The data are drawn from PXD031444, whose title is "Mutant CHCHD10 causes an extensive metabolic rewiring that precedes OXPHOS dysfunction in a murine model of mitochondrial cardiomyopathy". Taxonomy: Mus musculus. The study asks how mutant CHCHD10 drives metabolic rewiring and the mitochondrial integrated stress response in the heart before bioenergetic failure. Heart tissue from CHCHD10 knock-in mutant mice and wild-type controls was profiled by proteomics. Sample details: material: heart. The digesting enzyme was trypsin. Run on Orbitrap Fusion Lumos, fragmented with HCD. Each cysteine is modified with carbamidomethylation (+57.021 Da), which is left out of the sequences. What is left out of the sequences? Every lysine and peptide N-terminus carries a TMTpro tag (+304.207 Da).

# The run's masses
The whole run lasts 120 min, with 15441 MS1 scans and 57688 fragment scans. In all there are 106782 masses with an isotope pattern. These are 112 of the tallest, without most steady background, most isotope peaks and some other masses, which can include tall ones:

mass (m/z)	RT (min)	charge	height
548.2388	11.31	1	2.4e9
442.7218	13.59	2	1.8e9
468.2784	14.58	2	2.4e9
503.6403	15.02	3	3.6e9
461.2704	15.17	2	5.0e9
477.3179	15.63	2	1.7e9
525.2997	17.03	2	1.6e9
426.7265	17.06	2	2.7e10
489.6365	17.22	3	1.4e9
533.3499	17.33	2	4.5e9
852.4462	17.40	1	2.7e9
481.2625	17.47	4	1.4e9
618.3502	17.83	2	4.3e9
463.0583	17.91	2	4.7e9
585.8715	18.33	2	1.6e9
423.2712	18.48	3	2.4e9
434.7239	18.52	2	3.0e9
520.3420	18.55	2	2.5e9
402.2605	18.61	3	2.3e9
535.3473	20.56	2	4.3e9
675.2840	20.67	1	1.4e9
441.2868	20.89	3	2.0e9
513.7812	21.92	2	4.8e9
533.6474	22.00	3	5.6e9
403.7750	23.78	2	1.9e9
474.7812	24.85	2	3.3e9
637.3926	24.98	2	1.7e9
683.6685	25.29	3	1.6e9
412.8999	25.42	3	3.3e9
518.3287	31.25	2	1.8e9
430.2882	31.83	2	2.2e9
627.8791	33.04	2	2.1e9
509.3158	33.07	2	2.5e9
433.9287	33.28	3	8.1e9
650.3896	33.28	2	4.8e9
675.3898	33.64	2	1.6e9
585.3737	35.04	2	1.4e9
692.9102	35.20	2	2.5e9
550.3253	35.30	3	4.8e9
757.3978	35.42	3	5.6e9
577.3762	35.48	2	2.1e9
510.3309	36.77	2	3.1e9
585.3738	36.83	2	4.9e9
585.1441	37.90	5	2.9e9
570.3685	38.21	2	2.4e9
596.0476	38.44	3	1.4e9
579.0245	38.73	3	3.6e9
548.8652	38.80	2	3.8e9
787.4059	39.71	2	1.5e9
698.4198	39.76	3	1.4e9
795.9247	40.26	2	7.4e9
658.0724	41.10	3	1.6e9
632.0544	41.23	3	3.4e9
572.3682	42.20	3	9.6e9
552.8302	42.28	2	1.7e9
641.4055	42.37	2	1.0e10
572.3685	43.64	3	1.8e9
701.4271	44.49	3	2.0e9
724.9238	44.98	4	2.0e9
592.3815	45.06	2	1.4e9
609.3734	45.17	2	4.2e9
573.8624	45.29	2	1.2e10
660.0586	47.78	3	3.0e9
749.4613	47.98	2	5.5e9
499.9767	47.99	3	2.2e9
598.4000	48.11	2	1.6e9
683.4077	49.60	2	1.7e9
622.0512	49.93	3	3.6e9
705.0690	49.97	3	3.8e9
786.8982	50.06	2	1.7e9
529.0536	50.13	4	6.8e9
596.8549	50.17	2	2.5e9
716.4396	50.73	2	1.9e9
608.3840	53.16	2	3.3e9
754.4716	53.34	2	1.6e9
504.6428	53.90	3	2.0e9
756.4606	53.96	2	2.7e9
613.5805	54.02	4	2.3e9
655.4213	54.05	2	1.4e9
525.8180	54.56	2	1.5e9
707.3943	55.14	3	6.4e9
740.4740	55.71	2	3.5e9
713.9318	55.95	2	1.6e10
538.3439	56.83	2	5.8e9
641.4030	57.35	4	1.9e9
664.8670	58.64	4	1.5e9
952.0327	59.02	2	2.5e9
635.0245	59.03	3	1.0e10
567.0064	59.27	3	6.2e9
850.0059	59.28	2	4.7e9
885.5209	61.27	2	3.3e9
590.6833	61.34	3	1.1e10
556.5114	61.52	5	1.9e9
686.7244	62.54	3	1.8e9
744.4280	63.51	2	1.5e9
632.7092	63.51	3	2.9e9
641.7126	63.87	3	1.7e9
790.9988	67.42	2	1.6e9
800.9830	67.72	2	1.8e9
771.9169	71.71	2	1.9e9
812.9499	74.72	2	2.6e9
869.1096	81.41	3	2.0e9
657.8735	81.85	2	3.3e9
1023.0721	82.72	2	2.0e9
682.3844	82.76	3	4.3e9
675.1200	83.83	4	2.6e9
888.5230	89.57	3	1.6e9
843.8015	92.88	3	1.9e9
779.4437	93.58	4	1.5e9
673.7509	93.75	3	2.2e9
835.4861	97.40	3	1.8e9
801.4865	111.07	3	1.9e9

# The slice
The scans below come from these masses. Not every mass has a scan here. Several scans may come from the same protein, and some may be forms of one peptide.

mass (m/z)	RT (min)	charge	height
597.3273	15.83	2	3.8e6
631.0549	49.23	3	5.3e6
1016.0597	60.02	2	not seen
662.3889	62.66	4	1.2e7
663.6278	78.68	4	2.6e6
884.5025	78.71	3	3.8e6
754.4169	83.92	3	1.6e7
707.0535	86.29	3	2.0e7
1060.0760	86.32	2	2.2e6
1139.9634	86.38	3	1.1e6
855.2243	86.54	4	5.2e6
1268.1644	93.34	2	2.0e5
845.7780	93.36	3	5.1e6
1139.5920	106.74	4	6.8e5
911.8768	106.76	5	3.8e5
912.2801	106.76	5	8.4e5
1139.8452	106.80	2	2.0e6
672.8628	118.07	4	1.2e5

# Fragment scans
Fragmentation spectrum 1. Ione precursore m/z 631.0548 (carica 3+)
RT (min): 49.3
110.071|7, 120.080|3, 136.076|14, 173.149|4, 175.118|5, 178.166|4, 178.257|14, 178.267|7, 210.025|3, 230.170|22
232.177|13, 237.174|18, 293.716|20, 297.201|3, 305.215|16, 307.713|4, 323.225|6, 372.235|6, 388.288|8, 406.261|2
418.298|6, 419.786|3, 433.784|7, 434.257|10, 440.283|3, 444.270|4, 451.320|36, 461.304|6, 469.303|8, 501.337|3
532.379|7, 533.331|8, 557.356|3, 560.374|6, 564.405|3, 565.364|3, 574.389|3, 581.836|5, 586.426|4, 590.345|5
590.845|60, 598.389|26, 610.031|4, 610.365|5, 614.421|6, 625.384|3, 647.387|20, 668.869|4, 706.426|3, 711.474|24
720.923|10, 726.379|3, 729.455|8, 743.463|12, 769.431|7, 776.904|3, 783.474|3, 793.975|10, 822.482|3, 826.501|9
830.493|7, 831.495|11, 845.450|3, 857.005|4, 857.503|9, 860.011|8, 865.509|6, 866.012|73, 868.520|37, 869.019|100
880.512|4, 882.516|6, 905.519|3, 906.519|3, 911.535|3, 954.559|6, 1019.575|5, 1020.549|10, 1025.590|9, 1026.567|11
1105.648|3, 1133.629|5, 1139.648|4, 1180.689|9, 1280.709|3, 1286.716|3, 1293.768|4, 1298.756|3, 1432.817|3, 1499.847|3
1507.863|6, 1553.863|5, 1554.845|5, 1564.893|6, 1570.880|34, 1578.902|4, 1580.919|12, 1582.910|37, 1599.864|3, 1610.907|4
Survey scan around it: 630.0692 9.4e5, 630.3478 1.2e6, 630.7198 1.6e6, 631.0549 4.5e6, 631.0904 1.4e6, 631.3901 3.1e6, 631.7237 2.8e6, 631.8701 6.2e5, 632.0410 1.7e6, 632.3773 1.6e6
Fragment annotation:
y1	451.320
y2	598.389
y3	711.474
y4	826.501
y5	954.559
y6	1025.590
y7++	729.455
b1	434.257
b2++	433.784
b3++	469.303
b4++	533.331
b5	1180.689
b5++	590.845
b6	1293.768
b6++	647.387
b7++	720.923
b5-H2O++	581.836
a1	406.261
p-NH3+++	625.384
immonium F	120.080
intact tag	305.215
Ranked matches: {"EKAQDIFK": "75%", "EKAQDLFK": "25%"}
These differ only by I and L, which have the same mass.
Source protein: Ryanodine receptor 2 (Ryr2, E9Q401) (or a close relative)

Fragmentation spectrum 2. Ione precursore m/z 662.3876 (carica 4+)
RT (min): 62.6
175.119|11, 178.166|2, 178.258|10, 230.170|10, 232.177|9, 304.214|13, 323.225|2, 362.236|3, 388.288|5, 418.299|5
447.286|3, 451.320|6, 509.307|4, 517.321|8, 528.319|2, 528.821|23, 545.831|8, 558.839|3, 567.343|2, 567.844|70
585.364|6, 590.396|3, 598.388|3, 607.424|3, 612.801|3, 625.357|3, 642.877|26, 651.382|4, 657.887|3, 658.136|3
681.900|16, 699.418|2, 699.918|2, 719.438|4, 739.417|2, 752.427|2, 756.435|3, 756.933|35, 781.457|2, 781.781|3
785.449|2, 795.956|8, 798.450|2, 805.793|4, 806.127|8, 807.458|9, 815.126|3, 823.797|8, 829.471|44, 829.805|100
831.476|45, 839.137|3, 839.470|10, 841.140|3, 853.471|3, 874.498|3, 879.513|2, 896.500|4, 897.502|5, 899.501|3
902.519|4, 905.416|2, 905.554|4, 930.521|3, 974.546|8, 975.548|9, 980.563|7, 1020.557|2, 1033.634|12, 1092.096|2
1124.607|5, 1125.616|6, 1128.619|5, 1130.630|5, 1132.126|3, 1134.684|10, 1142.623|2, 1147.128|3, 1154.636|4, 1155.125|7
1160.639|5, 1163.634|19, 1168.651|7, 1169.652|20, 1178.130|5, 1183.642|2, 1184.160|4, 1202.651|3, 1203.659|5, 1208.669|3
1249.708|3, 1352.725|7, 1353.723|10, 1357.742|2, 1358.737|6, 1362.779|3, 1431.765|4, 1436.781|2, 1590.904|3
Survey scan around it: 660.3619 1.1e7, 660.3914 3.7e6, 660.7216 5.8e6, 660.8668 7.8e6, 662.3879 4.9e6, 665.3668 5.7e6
Fragment annotation:
y1	175.119
y2	607.424
y2++	304.214
y6	1033.634
y6++	517.321
y7	1134.684
y7++	567.844
y8	1249.708
y8++	625.357
y9++	681.900
y10++	739.417
y11	1590.904
y11++	795.956
y12++	853.471
b1	362.236
b2	509.307
b4++	528.821
b5++	585.364
b6++	642.877
b7++	699.418
b8++	756.933
b9++	807.458
b11++	899.501
b13++	1020.557
y2-NH3	590.396
y3-NH3	719.438
y7-H2O++	558.839
b9-H2O++	798.450
p-H2O++++	657.887
p-NH3++++	658.136
b7++ 13C	699.918
Ranked matches: {"GFKDLDLDTPSIEKR": "99%"}
Source protein: Ryanodine receptor 2 (Ryr2, E9Q401)

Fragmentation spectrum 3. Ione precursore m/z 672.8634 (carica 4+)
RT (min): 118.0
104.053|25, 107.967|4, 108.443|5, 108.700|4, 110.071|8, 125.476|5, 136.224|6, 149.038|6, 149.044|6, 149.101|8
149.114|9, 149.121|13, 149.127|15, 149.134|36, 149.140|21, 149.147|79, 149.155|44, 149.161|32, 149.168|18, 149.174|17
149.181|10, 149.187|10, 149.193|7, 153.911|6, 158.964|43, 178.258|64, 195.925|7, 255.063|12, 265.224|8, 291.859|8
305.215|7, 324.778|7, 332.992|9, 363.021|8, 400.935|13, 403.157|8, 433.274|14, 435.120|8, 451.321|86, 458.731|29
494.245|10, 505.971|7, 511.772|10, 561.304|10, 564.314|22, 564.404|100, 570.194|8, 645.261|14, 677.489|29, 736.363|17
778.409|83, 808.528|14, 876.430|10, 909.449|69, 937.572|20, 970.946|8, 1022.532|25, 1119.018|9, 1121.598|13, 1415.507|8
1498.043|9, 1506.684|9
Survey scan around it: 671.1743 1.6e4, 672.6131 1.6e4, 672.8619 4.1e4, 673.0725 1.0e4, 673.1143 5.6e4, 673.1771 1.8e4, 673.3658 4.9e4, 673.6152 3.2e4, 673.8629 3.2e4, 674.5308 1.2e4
Fragment annotation:
y1	451.321
y2	564.404
y3	677.489
y4	808.528
y5	937.572
b1	433.274
b2	564.314
b4	778.409
b5	909.449
b6	1022.532
b7	1121.598
internal-SSNN	403.157
immonium M	104.053
intact tag	305.215
Ranked matches: {"QMVDMLVESSNNVEMILK": "99%"}
Source protein: Ryanodine receptor 2 (Ryr2, E9Q401)

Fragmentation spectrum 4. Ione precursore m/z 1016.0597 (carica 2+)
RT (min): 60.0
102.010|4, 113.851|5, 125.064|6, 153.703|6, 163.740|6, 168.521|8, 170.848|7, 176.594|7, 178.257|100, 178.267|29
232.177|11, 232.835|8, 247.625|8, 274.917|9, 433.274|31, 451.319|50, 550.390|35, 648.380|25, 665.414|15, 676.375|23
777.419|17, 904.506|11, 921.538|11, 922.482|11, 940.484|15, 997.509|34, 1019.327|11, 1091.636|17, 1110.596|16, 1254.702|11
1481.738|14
Fragment annotation:
y1	451.319
y2	550.390
y3	665.414
y5	921.538
y7	1091.636
y8	1254.702
b1	433.274
b3	676.375
b4	777.419
b5	940.484
b6	997.509
b7	1110.596
b10	1481.738
y5-NH3	904.506
b5-H2O	922.482
a3	648.380
Ranked matches: {"QGWTYGIQQDVK": "99%"}
Source protein: Ryanodine receptor 2 (Ryr2, E9Q401)

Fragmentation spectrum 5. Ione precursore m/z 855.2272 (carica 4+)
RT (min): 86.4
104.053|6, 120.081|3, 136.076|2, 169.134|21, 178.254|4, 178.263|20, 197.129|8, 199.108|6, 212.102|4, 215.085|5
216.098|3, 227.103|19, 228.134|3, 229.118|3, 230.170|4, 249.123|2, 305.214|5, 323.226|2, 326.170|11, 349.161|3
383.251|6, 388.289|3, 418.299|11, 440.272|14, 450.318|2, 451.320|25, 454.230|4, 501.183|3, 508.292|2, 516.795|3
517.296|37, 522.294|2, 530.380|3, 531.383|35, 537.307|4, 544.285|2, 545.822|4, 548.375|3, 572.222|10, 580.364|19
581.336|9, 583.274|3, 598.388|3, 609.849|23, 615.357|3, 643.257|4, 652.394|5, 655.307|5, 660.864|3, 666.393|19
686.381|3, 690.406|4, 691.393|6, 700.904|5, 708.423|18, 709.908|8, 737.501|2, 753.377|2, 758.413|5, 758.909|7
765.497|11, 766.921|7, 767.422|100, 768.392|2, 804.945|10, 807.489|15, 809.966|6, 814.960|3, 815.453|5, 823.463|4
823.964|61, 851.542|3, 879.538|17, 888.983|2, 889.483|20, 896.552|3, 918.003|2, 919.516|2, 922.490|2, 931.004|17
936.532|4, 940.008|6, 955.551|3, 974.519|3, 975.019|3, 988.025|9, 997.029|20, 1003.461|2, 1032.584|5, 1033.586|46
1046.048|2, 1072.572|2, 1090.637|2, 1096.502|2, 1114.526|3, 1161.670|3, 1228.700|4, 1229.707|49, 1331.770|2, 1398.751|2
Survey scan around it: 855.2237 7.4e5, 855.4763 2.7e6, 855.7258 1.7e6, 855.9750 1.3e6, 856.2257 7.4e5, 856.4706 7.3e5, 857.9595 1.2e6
Fragment annotation:
y1	451.320
y2	580.364
y3	708.423
y4	807.489
y5	936.532
y6	1033.586
y6++	517.296
y8	1229.707
y8++	615.357
b1	418.299
b2	531.383
b4	765.497
b4++	383.251
b5	879.538
b5++	440.272
b7	1090.637
b7++	545.822
b8	1161.670
b8++	581.336
b9++	609.849
b10	1331.770
b10++	666.393
b11++	709.908
b12++	767.422
b13++	823.964
b14++	889.483
b15++	940.008
b16++	997.029
y3-H2O	690.406
y3-NH3	691.393
y6-H2O++	508.292
b7-NH3++	537.307
b11-H2O++	700.904
b12-H2O++	758.413
b12-NH3++	758.909
b13-H2O++	814.960
b13-NH3++	815.453
b15-H2O++	931.004
b16-H2O++	988.025
a4	737.501
a5	851.542
internal-PV-CO	169.134
internal-PV	197.129
internal-PE-CO	199.108
internal-NP	212.102
internal-TN	216.098
internal-PE	227.103
internal-VQ	228.134
internal-DL	229.118
internal-VPE	326.170
internal-PHN	349.161
internal-PEVQ	454.230
internal-PVPEV	522.294
internal-PEVQE	583.274
immonium M	104.053
intact tag	305.214
Ranked matches: {"LIPHNPNAGLSDLMTNPVPVPEVQEK": "99%"}
Source protein: Ryanodine receptor 2 (Ryr2, E9Q401)

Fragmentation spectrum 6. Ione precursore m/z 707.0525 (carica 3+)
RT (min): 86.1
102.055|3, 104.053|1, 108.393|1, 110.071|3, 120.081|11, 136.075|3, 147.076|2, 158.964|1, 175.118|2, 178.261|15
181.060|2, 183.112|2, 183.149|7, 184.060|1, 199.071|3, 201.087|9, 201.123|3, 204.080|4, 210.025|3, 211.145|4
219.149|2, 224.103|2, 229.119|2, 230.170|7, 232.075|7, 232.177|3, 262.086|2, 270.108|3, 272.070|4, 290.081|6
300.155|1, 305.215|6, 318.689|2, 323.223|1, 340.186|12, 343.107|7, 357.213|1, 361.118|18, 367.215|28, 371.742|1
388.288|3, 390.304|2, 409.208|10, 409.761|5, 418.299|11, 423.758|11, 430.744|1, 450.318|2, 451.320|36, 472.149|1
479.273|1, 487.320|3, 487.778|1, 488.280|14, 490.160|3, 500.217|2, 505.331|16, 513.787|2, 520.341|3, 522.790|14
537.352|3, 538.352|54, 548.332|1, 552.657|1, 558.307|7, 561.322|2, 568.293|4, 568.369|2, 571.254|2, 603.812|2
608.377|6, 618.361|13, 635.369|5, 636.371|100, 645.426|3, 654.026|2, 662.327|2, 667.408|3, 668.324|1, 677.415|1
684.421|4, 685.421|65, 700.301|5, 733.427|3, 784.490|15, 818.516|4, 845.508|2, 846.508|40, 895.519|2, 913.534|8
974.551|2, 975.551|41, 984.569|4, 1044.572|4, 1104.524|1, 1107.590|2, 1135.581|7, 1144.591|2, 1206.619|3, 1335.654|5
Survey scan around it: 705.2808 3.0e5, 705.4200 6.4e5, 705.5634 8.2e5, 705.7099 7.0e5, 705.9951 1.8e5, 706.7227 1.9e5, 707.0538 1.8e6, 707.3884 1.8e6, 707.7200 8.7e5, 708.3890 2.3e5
Fragment annotation:
y1	451.320
y2	538.352
y3	685.421
y4	784.490
y5	913.534
y6	984.569
y7	1144.591
b1	418.299
b2	505.331
b3	636.371
b4	733.427
b5	846.508
b6	975.551
b7	1135.581
b8	1206.619
b9	1335.654
y2-H2O	520.341
y3-H2O	667.408
y5-H2O	895.519
b2-H2O	487.320
b3-H2O	618.361
a1	390.304
a3	608.377
a5	818.516
a7	1107.590
internal-PI-CO	183.149
internal-AE	201.087
internal-EV-CO	201.123
internal-CA-CO	204.080
internal-PI	211.145
internal-EV	229.119
internal-CA	232.075
internal-EC-CO	262.086
internal-EC-H2O	272.070
internal-EC	290.081
internal-AEV	300.155
internal-PIE	340.186
internal-ECA-H2O	343.107
internal-ECA	361.118
internal-ECAE	490.160
internal-PIEC	500.217
internal-PIECA	571.254
internal-PIECAE	700.301
immonium E	102.055
immonium M	104.053
immonium F	120.081
intact tag	305.215
Ranked matches: {"LSMPIECAEVFSK": "99%"}
Source protein: Ryanodine receptor 2 (Ryr2, E9Q401)

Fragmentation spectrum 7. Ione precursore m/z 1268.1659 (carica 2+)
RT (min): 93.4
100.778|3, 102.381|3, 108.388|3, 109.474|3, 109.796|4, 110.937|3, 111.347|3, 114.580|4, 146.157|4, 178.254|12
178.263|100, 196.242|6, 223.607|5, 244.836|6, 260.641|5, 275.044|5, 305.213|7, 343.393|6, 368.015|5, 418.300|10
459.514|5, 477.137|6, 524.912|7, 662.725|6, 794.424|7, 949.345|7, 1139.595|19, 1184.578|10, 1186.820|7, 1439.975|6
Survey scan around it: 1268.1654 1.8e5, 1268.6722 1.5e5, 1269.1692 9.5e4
Fragment annotation:
y7	1139.595
b1	418.300
b4	794.424
b7	1184.578
intact tag	305.213
Ranked matches: {"LMMNNEFIVPMTEETK": "90%"}
Source protein: Ryanodine receptor 2 (Ryr2, E9Q401)

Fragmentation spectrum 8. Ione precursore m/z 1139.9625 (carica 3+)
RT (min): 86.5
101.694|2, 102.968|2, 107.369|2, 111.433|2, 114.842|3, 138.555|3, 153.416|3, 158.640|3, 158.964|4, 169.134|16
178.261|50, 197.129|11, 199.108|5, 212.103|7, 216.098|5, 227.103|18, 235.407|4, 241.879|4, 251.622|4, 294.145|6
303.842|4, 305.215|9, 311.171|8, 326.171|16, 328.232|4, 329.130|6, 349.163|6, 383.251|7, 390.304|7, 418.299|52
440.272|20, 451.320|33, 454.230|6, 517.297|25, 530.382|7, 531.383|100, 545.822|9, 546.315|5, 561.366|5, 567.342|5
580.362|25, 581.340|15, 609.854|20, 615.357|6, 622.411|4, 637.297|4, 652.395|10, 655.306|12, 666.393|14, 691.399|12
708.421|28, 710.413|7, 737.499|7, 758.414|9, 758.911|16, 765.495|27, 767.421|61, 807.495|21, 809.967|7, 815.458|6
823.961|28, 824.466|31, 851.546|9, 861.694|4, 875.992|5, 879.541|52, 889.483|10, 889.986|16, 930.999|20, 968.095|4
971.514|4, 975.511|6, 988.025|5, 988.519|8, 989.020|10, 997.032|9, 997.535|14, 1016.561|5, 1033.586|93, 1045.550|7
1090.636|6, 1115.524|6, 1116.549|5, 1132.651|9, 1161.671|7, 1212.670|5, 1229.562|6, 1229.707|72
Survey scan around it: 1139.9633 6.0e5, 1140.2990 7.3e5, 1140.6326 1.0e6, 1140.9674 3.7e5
The same neutral mass as scan 5, in a different charge state and at about the same time. Shared peaks include that scan's y1, y2, y3, y4, y6, y6++, y8 and y8++.
Fragment annotation:
y1	451.320
y2	580.362
y3	708.421
y4	807.495
y6	1033.586
y6++	517.297
y7	1132.651
y8	1229.707
y8++	615.357
b1	418.299
b2	531.383
b4	765.495
b4++	383.251
b5	879.541
b5++	440.272
b7	1090.636
b7++	545.822
b8	1161.671
b8++	581.340
b9++	609.854
b10++	666.393
b12++	767.421
b13++	823.961
b14++	889.483
b16++	997.032
b17++	1045.550
y3-NH3	691.399
y6-NH3	1016.561
y8-NH3	1212.670
b12-H2O++	758.414
b12-NH3++	758.911
b13-NH3++	815.458
b15-H2O++	930.999
b16-H2O++	988.025
b16-NH3++	988.519
a1	390.304
a4	737.499
a5	851.546
internal-PV-CO	169.134
internal-PV	197.129
internal-PE-CO	199.108
internal-NP	212.103
internal-TN	216.098
internal-PE	227.103
internal-NPV	311.171
internal-VPE	326.171
internal-PHN	349.163
internal-PEVQ	454.230
intact tag	305.215
b13++ 13C	824.466
b14++ 13C	889.986
b16-NH3++ 13C	989.020
b16++ 13C	997.535
Ranked matches: {"LIPHNPNAGLSDLMTNPVPVPEVQEK": "99%"}
Source protein: Ryanodine receptor 2 (Ryr2, E9Q401)

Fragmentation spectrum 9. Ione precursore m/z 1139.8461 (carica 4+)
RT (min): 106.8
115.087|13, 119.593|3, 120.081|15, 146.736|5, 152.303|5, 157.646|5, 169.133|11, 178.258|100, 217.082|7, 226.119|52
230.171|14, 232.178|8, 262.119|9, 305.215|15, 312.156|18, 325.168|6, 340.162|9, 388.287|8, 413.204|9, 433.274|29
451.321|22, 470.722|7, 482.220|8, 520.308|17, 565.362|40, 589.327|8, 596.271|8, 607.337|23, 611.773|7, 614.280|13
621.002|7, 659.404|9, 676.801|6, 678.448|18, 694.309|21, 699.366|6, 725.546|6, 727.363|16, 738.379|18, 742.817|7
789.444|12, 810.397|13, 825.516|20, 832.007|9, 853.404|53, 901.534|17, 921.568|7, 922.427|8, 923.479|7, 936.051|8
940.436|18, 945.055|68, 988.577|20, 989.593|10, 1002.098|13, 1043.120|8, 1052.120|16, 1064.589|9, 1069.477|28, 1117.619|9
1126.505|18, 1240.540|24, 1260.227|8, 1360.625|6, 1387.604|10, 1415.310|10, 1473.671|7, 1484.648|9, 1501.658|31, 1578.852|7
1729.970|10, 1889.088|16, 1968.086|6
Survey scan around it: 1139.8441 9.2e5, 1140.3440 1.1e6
Fragment annotation:
y1	451.321
y2	565.362
y3	678.448
y4	825.516
y5	988.577
y6	1117.619
y8++	832.007
y10	1889.088
y10++	945.055
y12++	1052.120
y19++	1415.310
b1	433.274
b2	520.308
b3	607.337
b4	738.379
b5	853.404
b6	940.436
b7	1069.477
b8	1126.505
b9	1240.540
b10	1387.604
b11	1501.658
y10-H2O++	936.051
y12-H2O++	1043.120
b3-H2O	589.327
b6-H2O	922.427
internal-SE	217.082
internal-PQ	226.119
internal-NF	262.119
internal-PVD	312.156
internal-NPQ	340.162
internal-PVDT	413.204
internal-PVDTSN	614.280
internal-PEK	659.404
internal-PEKLE	901.534
internal-PEKLEY	1064.589
immonium F	120.081
intact tag	305.215
Ranked matches: {"QSSMDSEGNFNPQPVDTSNITIPEKLEYFINK isolated at M+1": "95%"}
Source protein: Ryanodine receptor 2 (Ryr2, E9Q401)

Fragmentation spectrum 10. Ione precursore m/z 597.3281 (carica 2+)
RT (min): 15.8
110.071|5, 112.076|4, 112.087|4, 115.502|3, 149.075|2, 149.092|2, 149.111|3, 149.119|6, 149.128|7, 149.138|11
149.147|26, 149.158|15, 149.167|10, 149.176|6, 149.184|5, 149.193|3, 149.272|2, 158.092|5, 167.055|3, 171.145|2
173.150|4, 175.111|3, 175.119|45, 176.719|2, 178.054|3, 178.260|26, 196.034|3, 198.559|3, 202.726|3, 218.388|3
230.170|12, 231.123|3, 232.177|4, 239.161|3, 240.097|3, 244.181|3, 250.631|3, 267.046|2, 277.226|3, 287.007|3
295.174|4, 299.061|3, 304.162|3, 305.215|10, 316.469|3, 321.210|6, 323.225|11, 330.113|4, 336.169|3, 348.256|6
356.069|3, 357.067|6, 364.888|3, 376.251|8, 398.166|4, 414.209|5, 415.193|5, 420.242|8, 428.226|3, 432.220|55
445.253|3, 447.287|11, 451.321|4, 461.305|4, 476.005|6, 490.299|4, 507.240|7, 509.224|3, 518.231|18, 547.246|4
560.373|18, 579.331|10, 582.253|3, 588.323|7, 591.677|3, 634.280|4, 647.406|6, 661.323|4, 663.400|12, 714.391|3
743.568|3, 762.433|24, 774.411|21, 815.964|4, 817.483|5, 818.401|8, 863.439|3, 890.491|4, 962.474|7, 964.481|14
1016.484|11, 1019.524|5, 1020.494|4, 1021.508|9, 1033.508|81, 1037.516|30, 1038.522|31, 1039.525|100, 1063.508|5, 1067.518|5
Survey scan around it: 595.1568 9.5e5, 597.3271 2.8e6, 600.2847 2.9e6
Fragment annotation:
y1	175.119
y2	304.162
y3	432.220
y4	547.246
y5	634.280
y7	818.401
b1	376.251
b2	447.287
b3	560.373
b4	647.406
b5	762.433
b6	890.491
b7	1019.524
y1-NH3	158.092
y3-H2O	414.209
y3-NH3	415.193
a1	348.256
p-H2O++	588.323
immonium R-NH3	112.087
intact tag	305.215
Ranked matches: {"AAISDQER": "99%"}
Source protein: Ryanodine receptor 2 (Ryr2, E9Q401)

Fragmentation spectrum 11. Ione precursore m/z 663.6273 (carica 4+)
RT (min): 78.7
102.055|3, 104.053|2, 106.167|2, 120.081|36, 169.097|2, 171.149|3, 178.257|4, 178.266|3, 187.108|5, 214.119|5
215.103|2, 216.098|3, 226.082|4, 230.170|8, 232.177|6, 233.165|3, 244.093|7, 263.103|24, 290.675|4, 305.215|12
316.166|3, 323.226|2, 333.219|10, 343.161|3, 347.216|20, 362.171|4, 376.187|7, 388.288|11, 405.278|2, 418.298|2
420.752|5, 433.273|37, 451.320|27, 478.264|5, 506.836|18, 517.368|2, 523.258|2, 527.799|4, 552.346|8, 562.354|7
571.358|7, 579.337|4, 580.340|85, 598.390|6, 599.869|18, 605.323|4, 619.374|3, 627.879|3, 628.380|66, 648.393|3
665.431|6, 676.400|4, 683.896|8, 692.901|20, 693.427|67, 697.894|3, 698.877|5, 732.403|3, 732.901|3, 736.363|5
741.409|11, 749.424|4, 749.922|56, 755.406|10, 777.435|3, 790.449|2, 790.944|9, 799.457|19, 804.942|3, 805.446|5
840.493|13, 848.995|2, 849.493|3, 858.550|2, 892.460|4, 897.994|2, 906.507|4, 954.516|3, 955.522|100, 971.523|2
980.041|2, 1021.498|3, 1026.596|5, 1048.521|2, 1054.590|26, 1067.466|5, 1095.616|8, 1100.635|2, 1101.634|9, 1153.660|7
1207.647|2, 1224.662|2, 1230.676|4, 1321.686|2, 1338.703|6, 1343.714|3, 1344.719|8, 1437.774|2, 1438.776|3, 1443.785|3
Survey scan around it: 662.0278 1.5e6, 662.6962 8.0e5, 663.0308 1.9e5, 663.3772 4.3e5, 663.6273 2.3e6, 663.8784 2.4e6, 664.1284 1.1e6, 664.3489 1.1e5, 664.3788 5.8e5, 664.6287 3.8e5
Fragment annotation:
y1	451.320
y3++	506.836
y4++	571.358
y5++	599.869
y6++	628.380
y7++	692.901
y8++	749.922
y9++	799.457
y10++	848.995
y11++	906.507
y12++	980.041
b1	433.273
b2	580.340
b3	693.427
b4	840.493
b5	955.522
b6	1054.590
b7	1153.660
y2-H2O	562.354
y6-H2O++	619.374
y7-H2O++	683.896
y8-NH3++	741.409
y9-H2O++	790.449
y9-NH3++	790.944
y11-NH3++	897.994
y12-NH3++	971.523
b3-NH3	676.400
a1	405.278
a2	552.346
a3	665.431
a6	1026.596
internal-DV-CO	187.108
internal-VN	214.119
internal-DV	215.103
internal-NE-CO	216.098
internal-NE-H2O	226.082
internal-NE	244.093
internal-FD	263.103
internal-VNE	343.161
internal-FDV	362.171
internal-IFD	376.187
internal-FIFD	523.258
immonium E	102.055
immonium F	120.081
intact tag	305.215
y10++ 13C	849.493
Ranked matches: {"QFIFDVVNEGGEKEK": "99%"}
Source protein: Ryanodine receptor 2 (Ryr2, E9Q401)

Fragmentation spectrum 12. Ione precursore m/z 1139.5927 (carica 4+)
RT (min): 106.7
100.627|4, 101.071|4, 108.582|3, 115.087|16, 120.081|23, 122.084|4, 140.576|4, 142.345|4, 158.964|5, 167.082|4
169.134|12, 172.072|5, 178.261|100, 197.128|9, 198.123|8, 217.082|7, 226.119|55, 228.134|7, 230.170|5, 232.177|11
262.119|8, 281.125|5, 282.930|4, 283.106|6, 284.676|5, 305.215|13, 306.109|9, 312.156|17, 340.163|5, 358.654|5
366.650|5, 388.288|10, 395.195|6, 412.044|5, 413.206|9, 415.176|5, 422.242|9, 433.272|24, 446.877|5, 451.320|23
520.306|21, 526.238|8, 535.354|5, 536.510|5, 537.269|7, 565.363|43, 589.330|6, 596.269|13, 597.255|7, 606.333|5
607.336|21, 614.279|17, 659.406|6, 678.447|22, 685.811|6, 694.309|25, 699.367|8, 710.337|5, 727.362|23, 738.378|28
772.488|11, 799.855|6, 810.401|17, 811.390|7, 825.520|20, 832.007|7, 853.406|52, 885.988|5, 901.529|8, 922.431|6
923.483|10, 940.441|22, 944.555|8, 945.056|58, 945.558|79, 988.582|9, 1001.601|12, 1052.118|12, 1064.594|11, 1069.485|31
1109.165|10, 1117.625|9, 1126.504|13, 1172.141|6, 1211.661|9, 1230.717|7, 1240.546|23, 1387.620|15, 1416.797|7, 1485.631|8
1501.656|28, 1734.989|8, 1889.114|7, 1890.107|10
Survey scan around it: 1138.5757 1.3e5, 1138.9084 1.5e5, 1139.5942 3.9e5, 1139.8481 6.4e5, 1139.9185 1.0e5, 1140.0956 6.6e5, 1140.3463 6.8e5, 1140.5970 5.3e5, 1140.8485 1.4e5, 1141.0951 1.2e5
Fragment annotation:
y1	451.320
y2	565.363
y3	678.447
y4	825.520
y5	988.582
y6	1117.625
y7	1230.717
y8++	832.007
y10	1889.114
y10++	945.056
y11++	1001.601
y12++	1052.118
b1	433.272
b2	520.306
b3	607.336
b4	738.378
b5	853.406
b6	940.441
b7	1069.485
b8	1126.504
b9	1240.546
b10	1387.620
b11	1501.656
b3-H2O	589.330
b6-H2O	922.431
internal-PV-CO	169.134
internal-GN	172.072
internal-PV	197.128
internal-PQ-CO	198.123
internal-SE	217.082
internal-PQ	226.119
internal-NI	228.134
internal-NF	262.119
internal-PVD	312.156
internal-NPQ	340.163
internal-PVDT	413.206
internal-PQPV	422.242
internal-PQPVD	537.269
internal-PVDTSN	614.279
internal-PEK	659.406
internal-IPEK	772.488
internal-PEKLE	901.529
internal-PEKLEY	1064.594
immonium Q	101.071
immonium F	120.081
intact tag	305.215
y10++ 13C	945.558
y10 13C	1890.107
Ranked matches: {"QSSMDSEGNFNPQPVDTSNITIPEKLEYFINK": "99%"}
Source protein: Ryanodine receptor 2 (Ryr2, E9Q401)

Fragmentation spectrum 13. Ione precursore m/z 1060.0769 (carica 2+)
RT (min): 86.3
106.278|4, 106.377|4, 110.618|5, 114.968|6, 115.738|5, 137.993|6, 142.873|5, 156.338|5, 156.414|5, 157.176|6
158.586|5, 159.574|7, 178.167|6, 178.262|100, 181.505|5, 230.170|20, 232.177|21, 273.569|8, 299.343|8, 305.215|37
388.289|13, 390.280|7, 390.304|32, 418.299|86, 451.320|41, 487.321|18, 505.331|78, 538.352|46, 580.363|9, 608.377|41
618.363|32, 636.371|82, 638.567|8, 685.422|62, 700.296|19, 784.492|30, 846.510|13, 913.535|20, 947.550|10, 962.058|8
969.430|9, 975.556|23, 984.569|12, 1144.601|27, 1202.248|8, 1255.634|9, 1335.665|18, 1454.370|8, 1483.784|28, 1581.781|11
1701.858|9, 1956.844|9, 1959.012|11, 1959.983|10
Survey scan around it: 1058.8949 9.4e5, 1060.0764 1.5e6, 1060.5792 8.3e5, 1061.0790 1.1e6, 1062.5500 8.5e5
The same neutral mass as scan 6, in a different charge state and at about the same time. The peaks in common include scan 6's b9, y1, y2, y3, y4, y5, y6 and y7.
Fragment annotation:
y1	451.320
y2	538.352
y3	685.422
y4	784.492
y5	913.535
y6	984.569
y7	1144.601
y10	1483.784
y12	1701.858
b1	418.299
b2	505.331
b3	636.371
b5	846.510
b6	975.556
b9	1335.665
y8-H2O	1255.634
b2-H2O	487.321
b3-H2O	618.363
a1	390.304
a3	608.377
internal-PIECAE	700.296
intact tag	305.215
Ranked matches: {"LSMPIECAEVFSK": "99%"}
Source protein: Ryanodine receptor 2 (Ryr2, E9Q401)

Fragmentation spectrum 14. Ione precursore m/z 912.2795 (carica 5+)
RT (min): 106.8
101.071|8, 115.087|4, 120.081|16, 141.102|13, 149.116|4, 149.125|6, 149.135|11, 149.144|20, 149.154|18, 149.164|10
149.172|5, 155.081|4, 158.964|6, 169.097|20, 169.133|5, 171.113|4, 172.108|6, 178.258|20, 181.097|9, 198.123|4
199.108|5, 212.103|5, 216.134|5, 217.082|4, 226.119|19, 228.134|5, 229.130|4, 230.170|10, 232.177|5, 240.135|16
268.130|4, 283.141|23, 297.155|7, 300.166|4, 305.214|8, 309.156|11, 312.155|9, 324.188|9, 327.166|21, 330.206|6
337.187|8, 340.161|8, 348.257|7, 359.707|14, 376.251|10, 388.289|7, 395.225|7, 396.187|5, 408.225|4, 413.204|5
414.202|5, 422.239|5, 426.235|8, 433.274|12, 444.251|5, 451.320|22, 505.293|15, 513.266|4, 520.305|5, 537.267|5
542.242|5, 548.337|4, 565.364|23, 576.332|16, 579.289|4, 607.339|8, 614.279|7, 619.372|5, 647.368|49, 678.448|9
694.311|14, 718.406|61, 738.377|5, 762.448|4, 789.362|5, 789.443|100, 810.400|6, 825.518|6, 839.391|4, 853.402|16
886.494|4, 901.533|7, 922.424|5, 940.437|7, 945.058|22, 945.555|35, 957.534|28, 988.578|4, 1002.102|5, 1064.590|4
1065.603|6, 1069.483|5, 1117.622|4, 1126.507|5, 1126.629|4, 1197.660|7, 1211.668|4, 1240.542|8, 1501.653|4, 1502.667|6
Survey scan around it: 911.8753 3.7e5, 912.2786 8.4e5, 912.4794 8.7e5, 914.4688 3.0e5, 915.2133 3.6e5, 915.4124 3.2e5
Fragment annotation:
y1	451.320
y2	565.364
y3	678.448
y4	825.518
y5	988.578
y6	1117.622
y10++	945.058
b1	433.274
b2	520.305
b3	607.339
b4	738.377
b5	853.402
b6	940.437
b7	1069.483
b8	1126.507
b9	1240.542
b11	1501.653
y2-NH3	548.337
b6-H2O	922.424
immonium Q	101.071
immonium F	120.081
intact tag	305.214
y10++ 13C	945.555
b11 13C	1502.667
Ranked matches: {"QSSMDSEGNFNPQPVDTSNITIPEKLEYFINK isolated at M+2": "95%"}
Source protein: Ryanodine receptor 2 (Ryr2, E9Q401)

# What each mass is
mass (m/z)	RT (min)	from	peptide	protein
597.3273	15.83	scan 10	AAISDQER	Ryr2
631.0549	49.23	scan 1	EKAQDIFK (I or L uncertain)	Ryr2 (or a close relative)
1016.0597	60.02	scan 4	QGWTYGIQQDVK	Ryr2
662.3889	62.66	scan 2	GFKDLDLDTPSIEKR	Ryr2
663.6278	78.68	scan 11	QFIFDVVNEGGEKEK	Ryr2
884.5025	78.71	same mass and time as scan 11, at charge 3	QFIFDVVNEGGEKEK	Ryr2
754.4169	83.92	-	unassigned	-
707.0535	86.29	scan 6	LSMPIECAEVFSK	Ryr2
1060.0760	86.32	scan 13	LSMPIECAEVFSK	Ryr2
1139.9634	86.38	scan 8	LIPHNPNAGLSDLMTNPVPVPEVQEK	Ryr2
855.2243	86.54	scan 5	LIPHNPNAGLSDLMTNPVPVPEVQEK	Ryr2
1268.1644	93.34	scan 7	LMMNNEFIVPMTEETK	Ryr2
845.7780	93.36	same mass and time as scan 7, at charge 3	LMMNNEFIVPMTEETK	Ryr2
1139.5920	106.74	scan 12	QSSMDSEGNFNPQPVDTSNITIPEKLEYFINK	Ryr2
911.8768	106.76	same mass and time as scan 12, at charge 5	QSSMDSEGNFNPQPVDTSNITIPEKLEYFINK	Ryr2
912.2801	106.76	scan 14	QSSMDSEGNFNPQPVDTSNITIPEKLEYFINK isolated at M+2	Ryr2
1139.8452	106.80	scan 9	QSSMDSEGNFNPQPVDTSNITIPEKLEYFINK isolated at M+1	Ryr2
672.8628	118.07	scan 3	QMVDMLVESSNNVEMILK	Ryr2

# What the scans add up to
- Scans 1, 2, 3, 4, 5, 6, 7, 8, 9, 10, 11, 12, 13 and 14: 10 peptides of Ryanodine receptor 2 (Ryr2, E9Q401). These scans cover residues 1014-1025, 1304-1316, 1720-1735, 2691-2722, 2886-2893, 2905-2919, 3441-3448, 3997-4014, 4170-4184 and 4392-4417 of its 4966 residues. 1 of the peptides could also come from a close relative.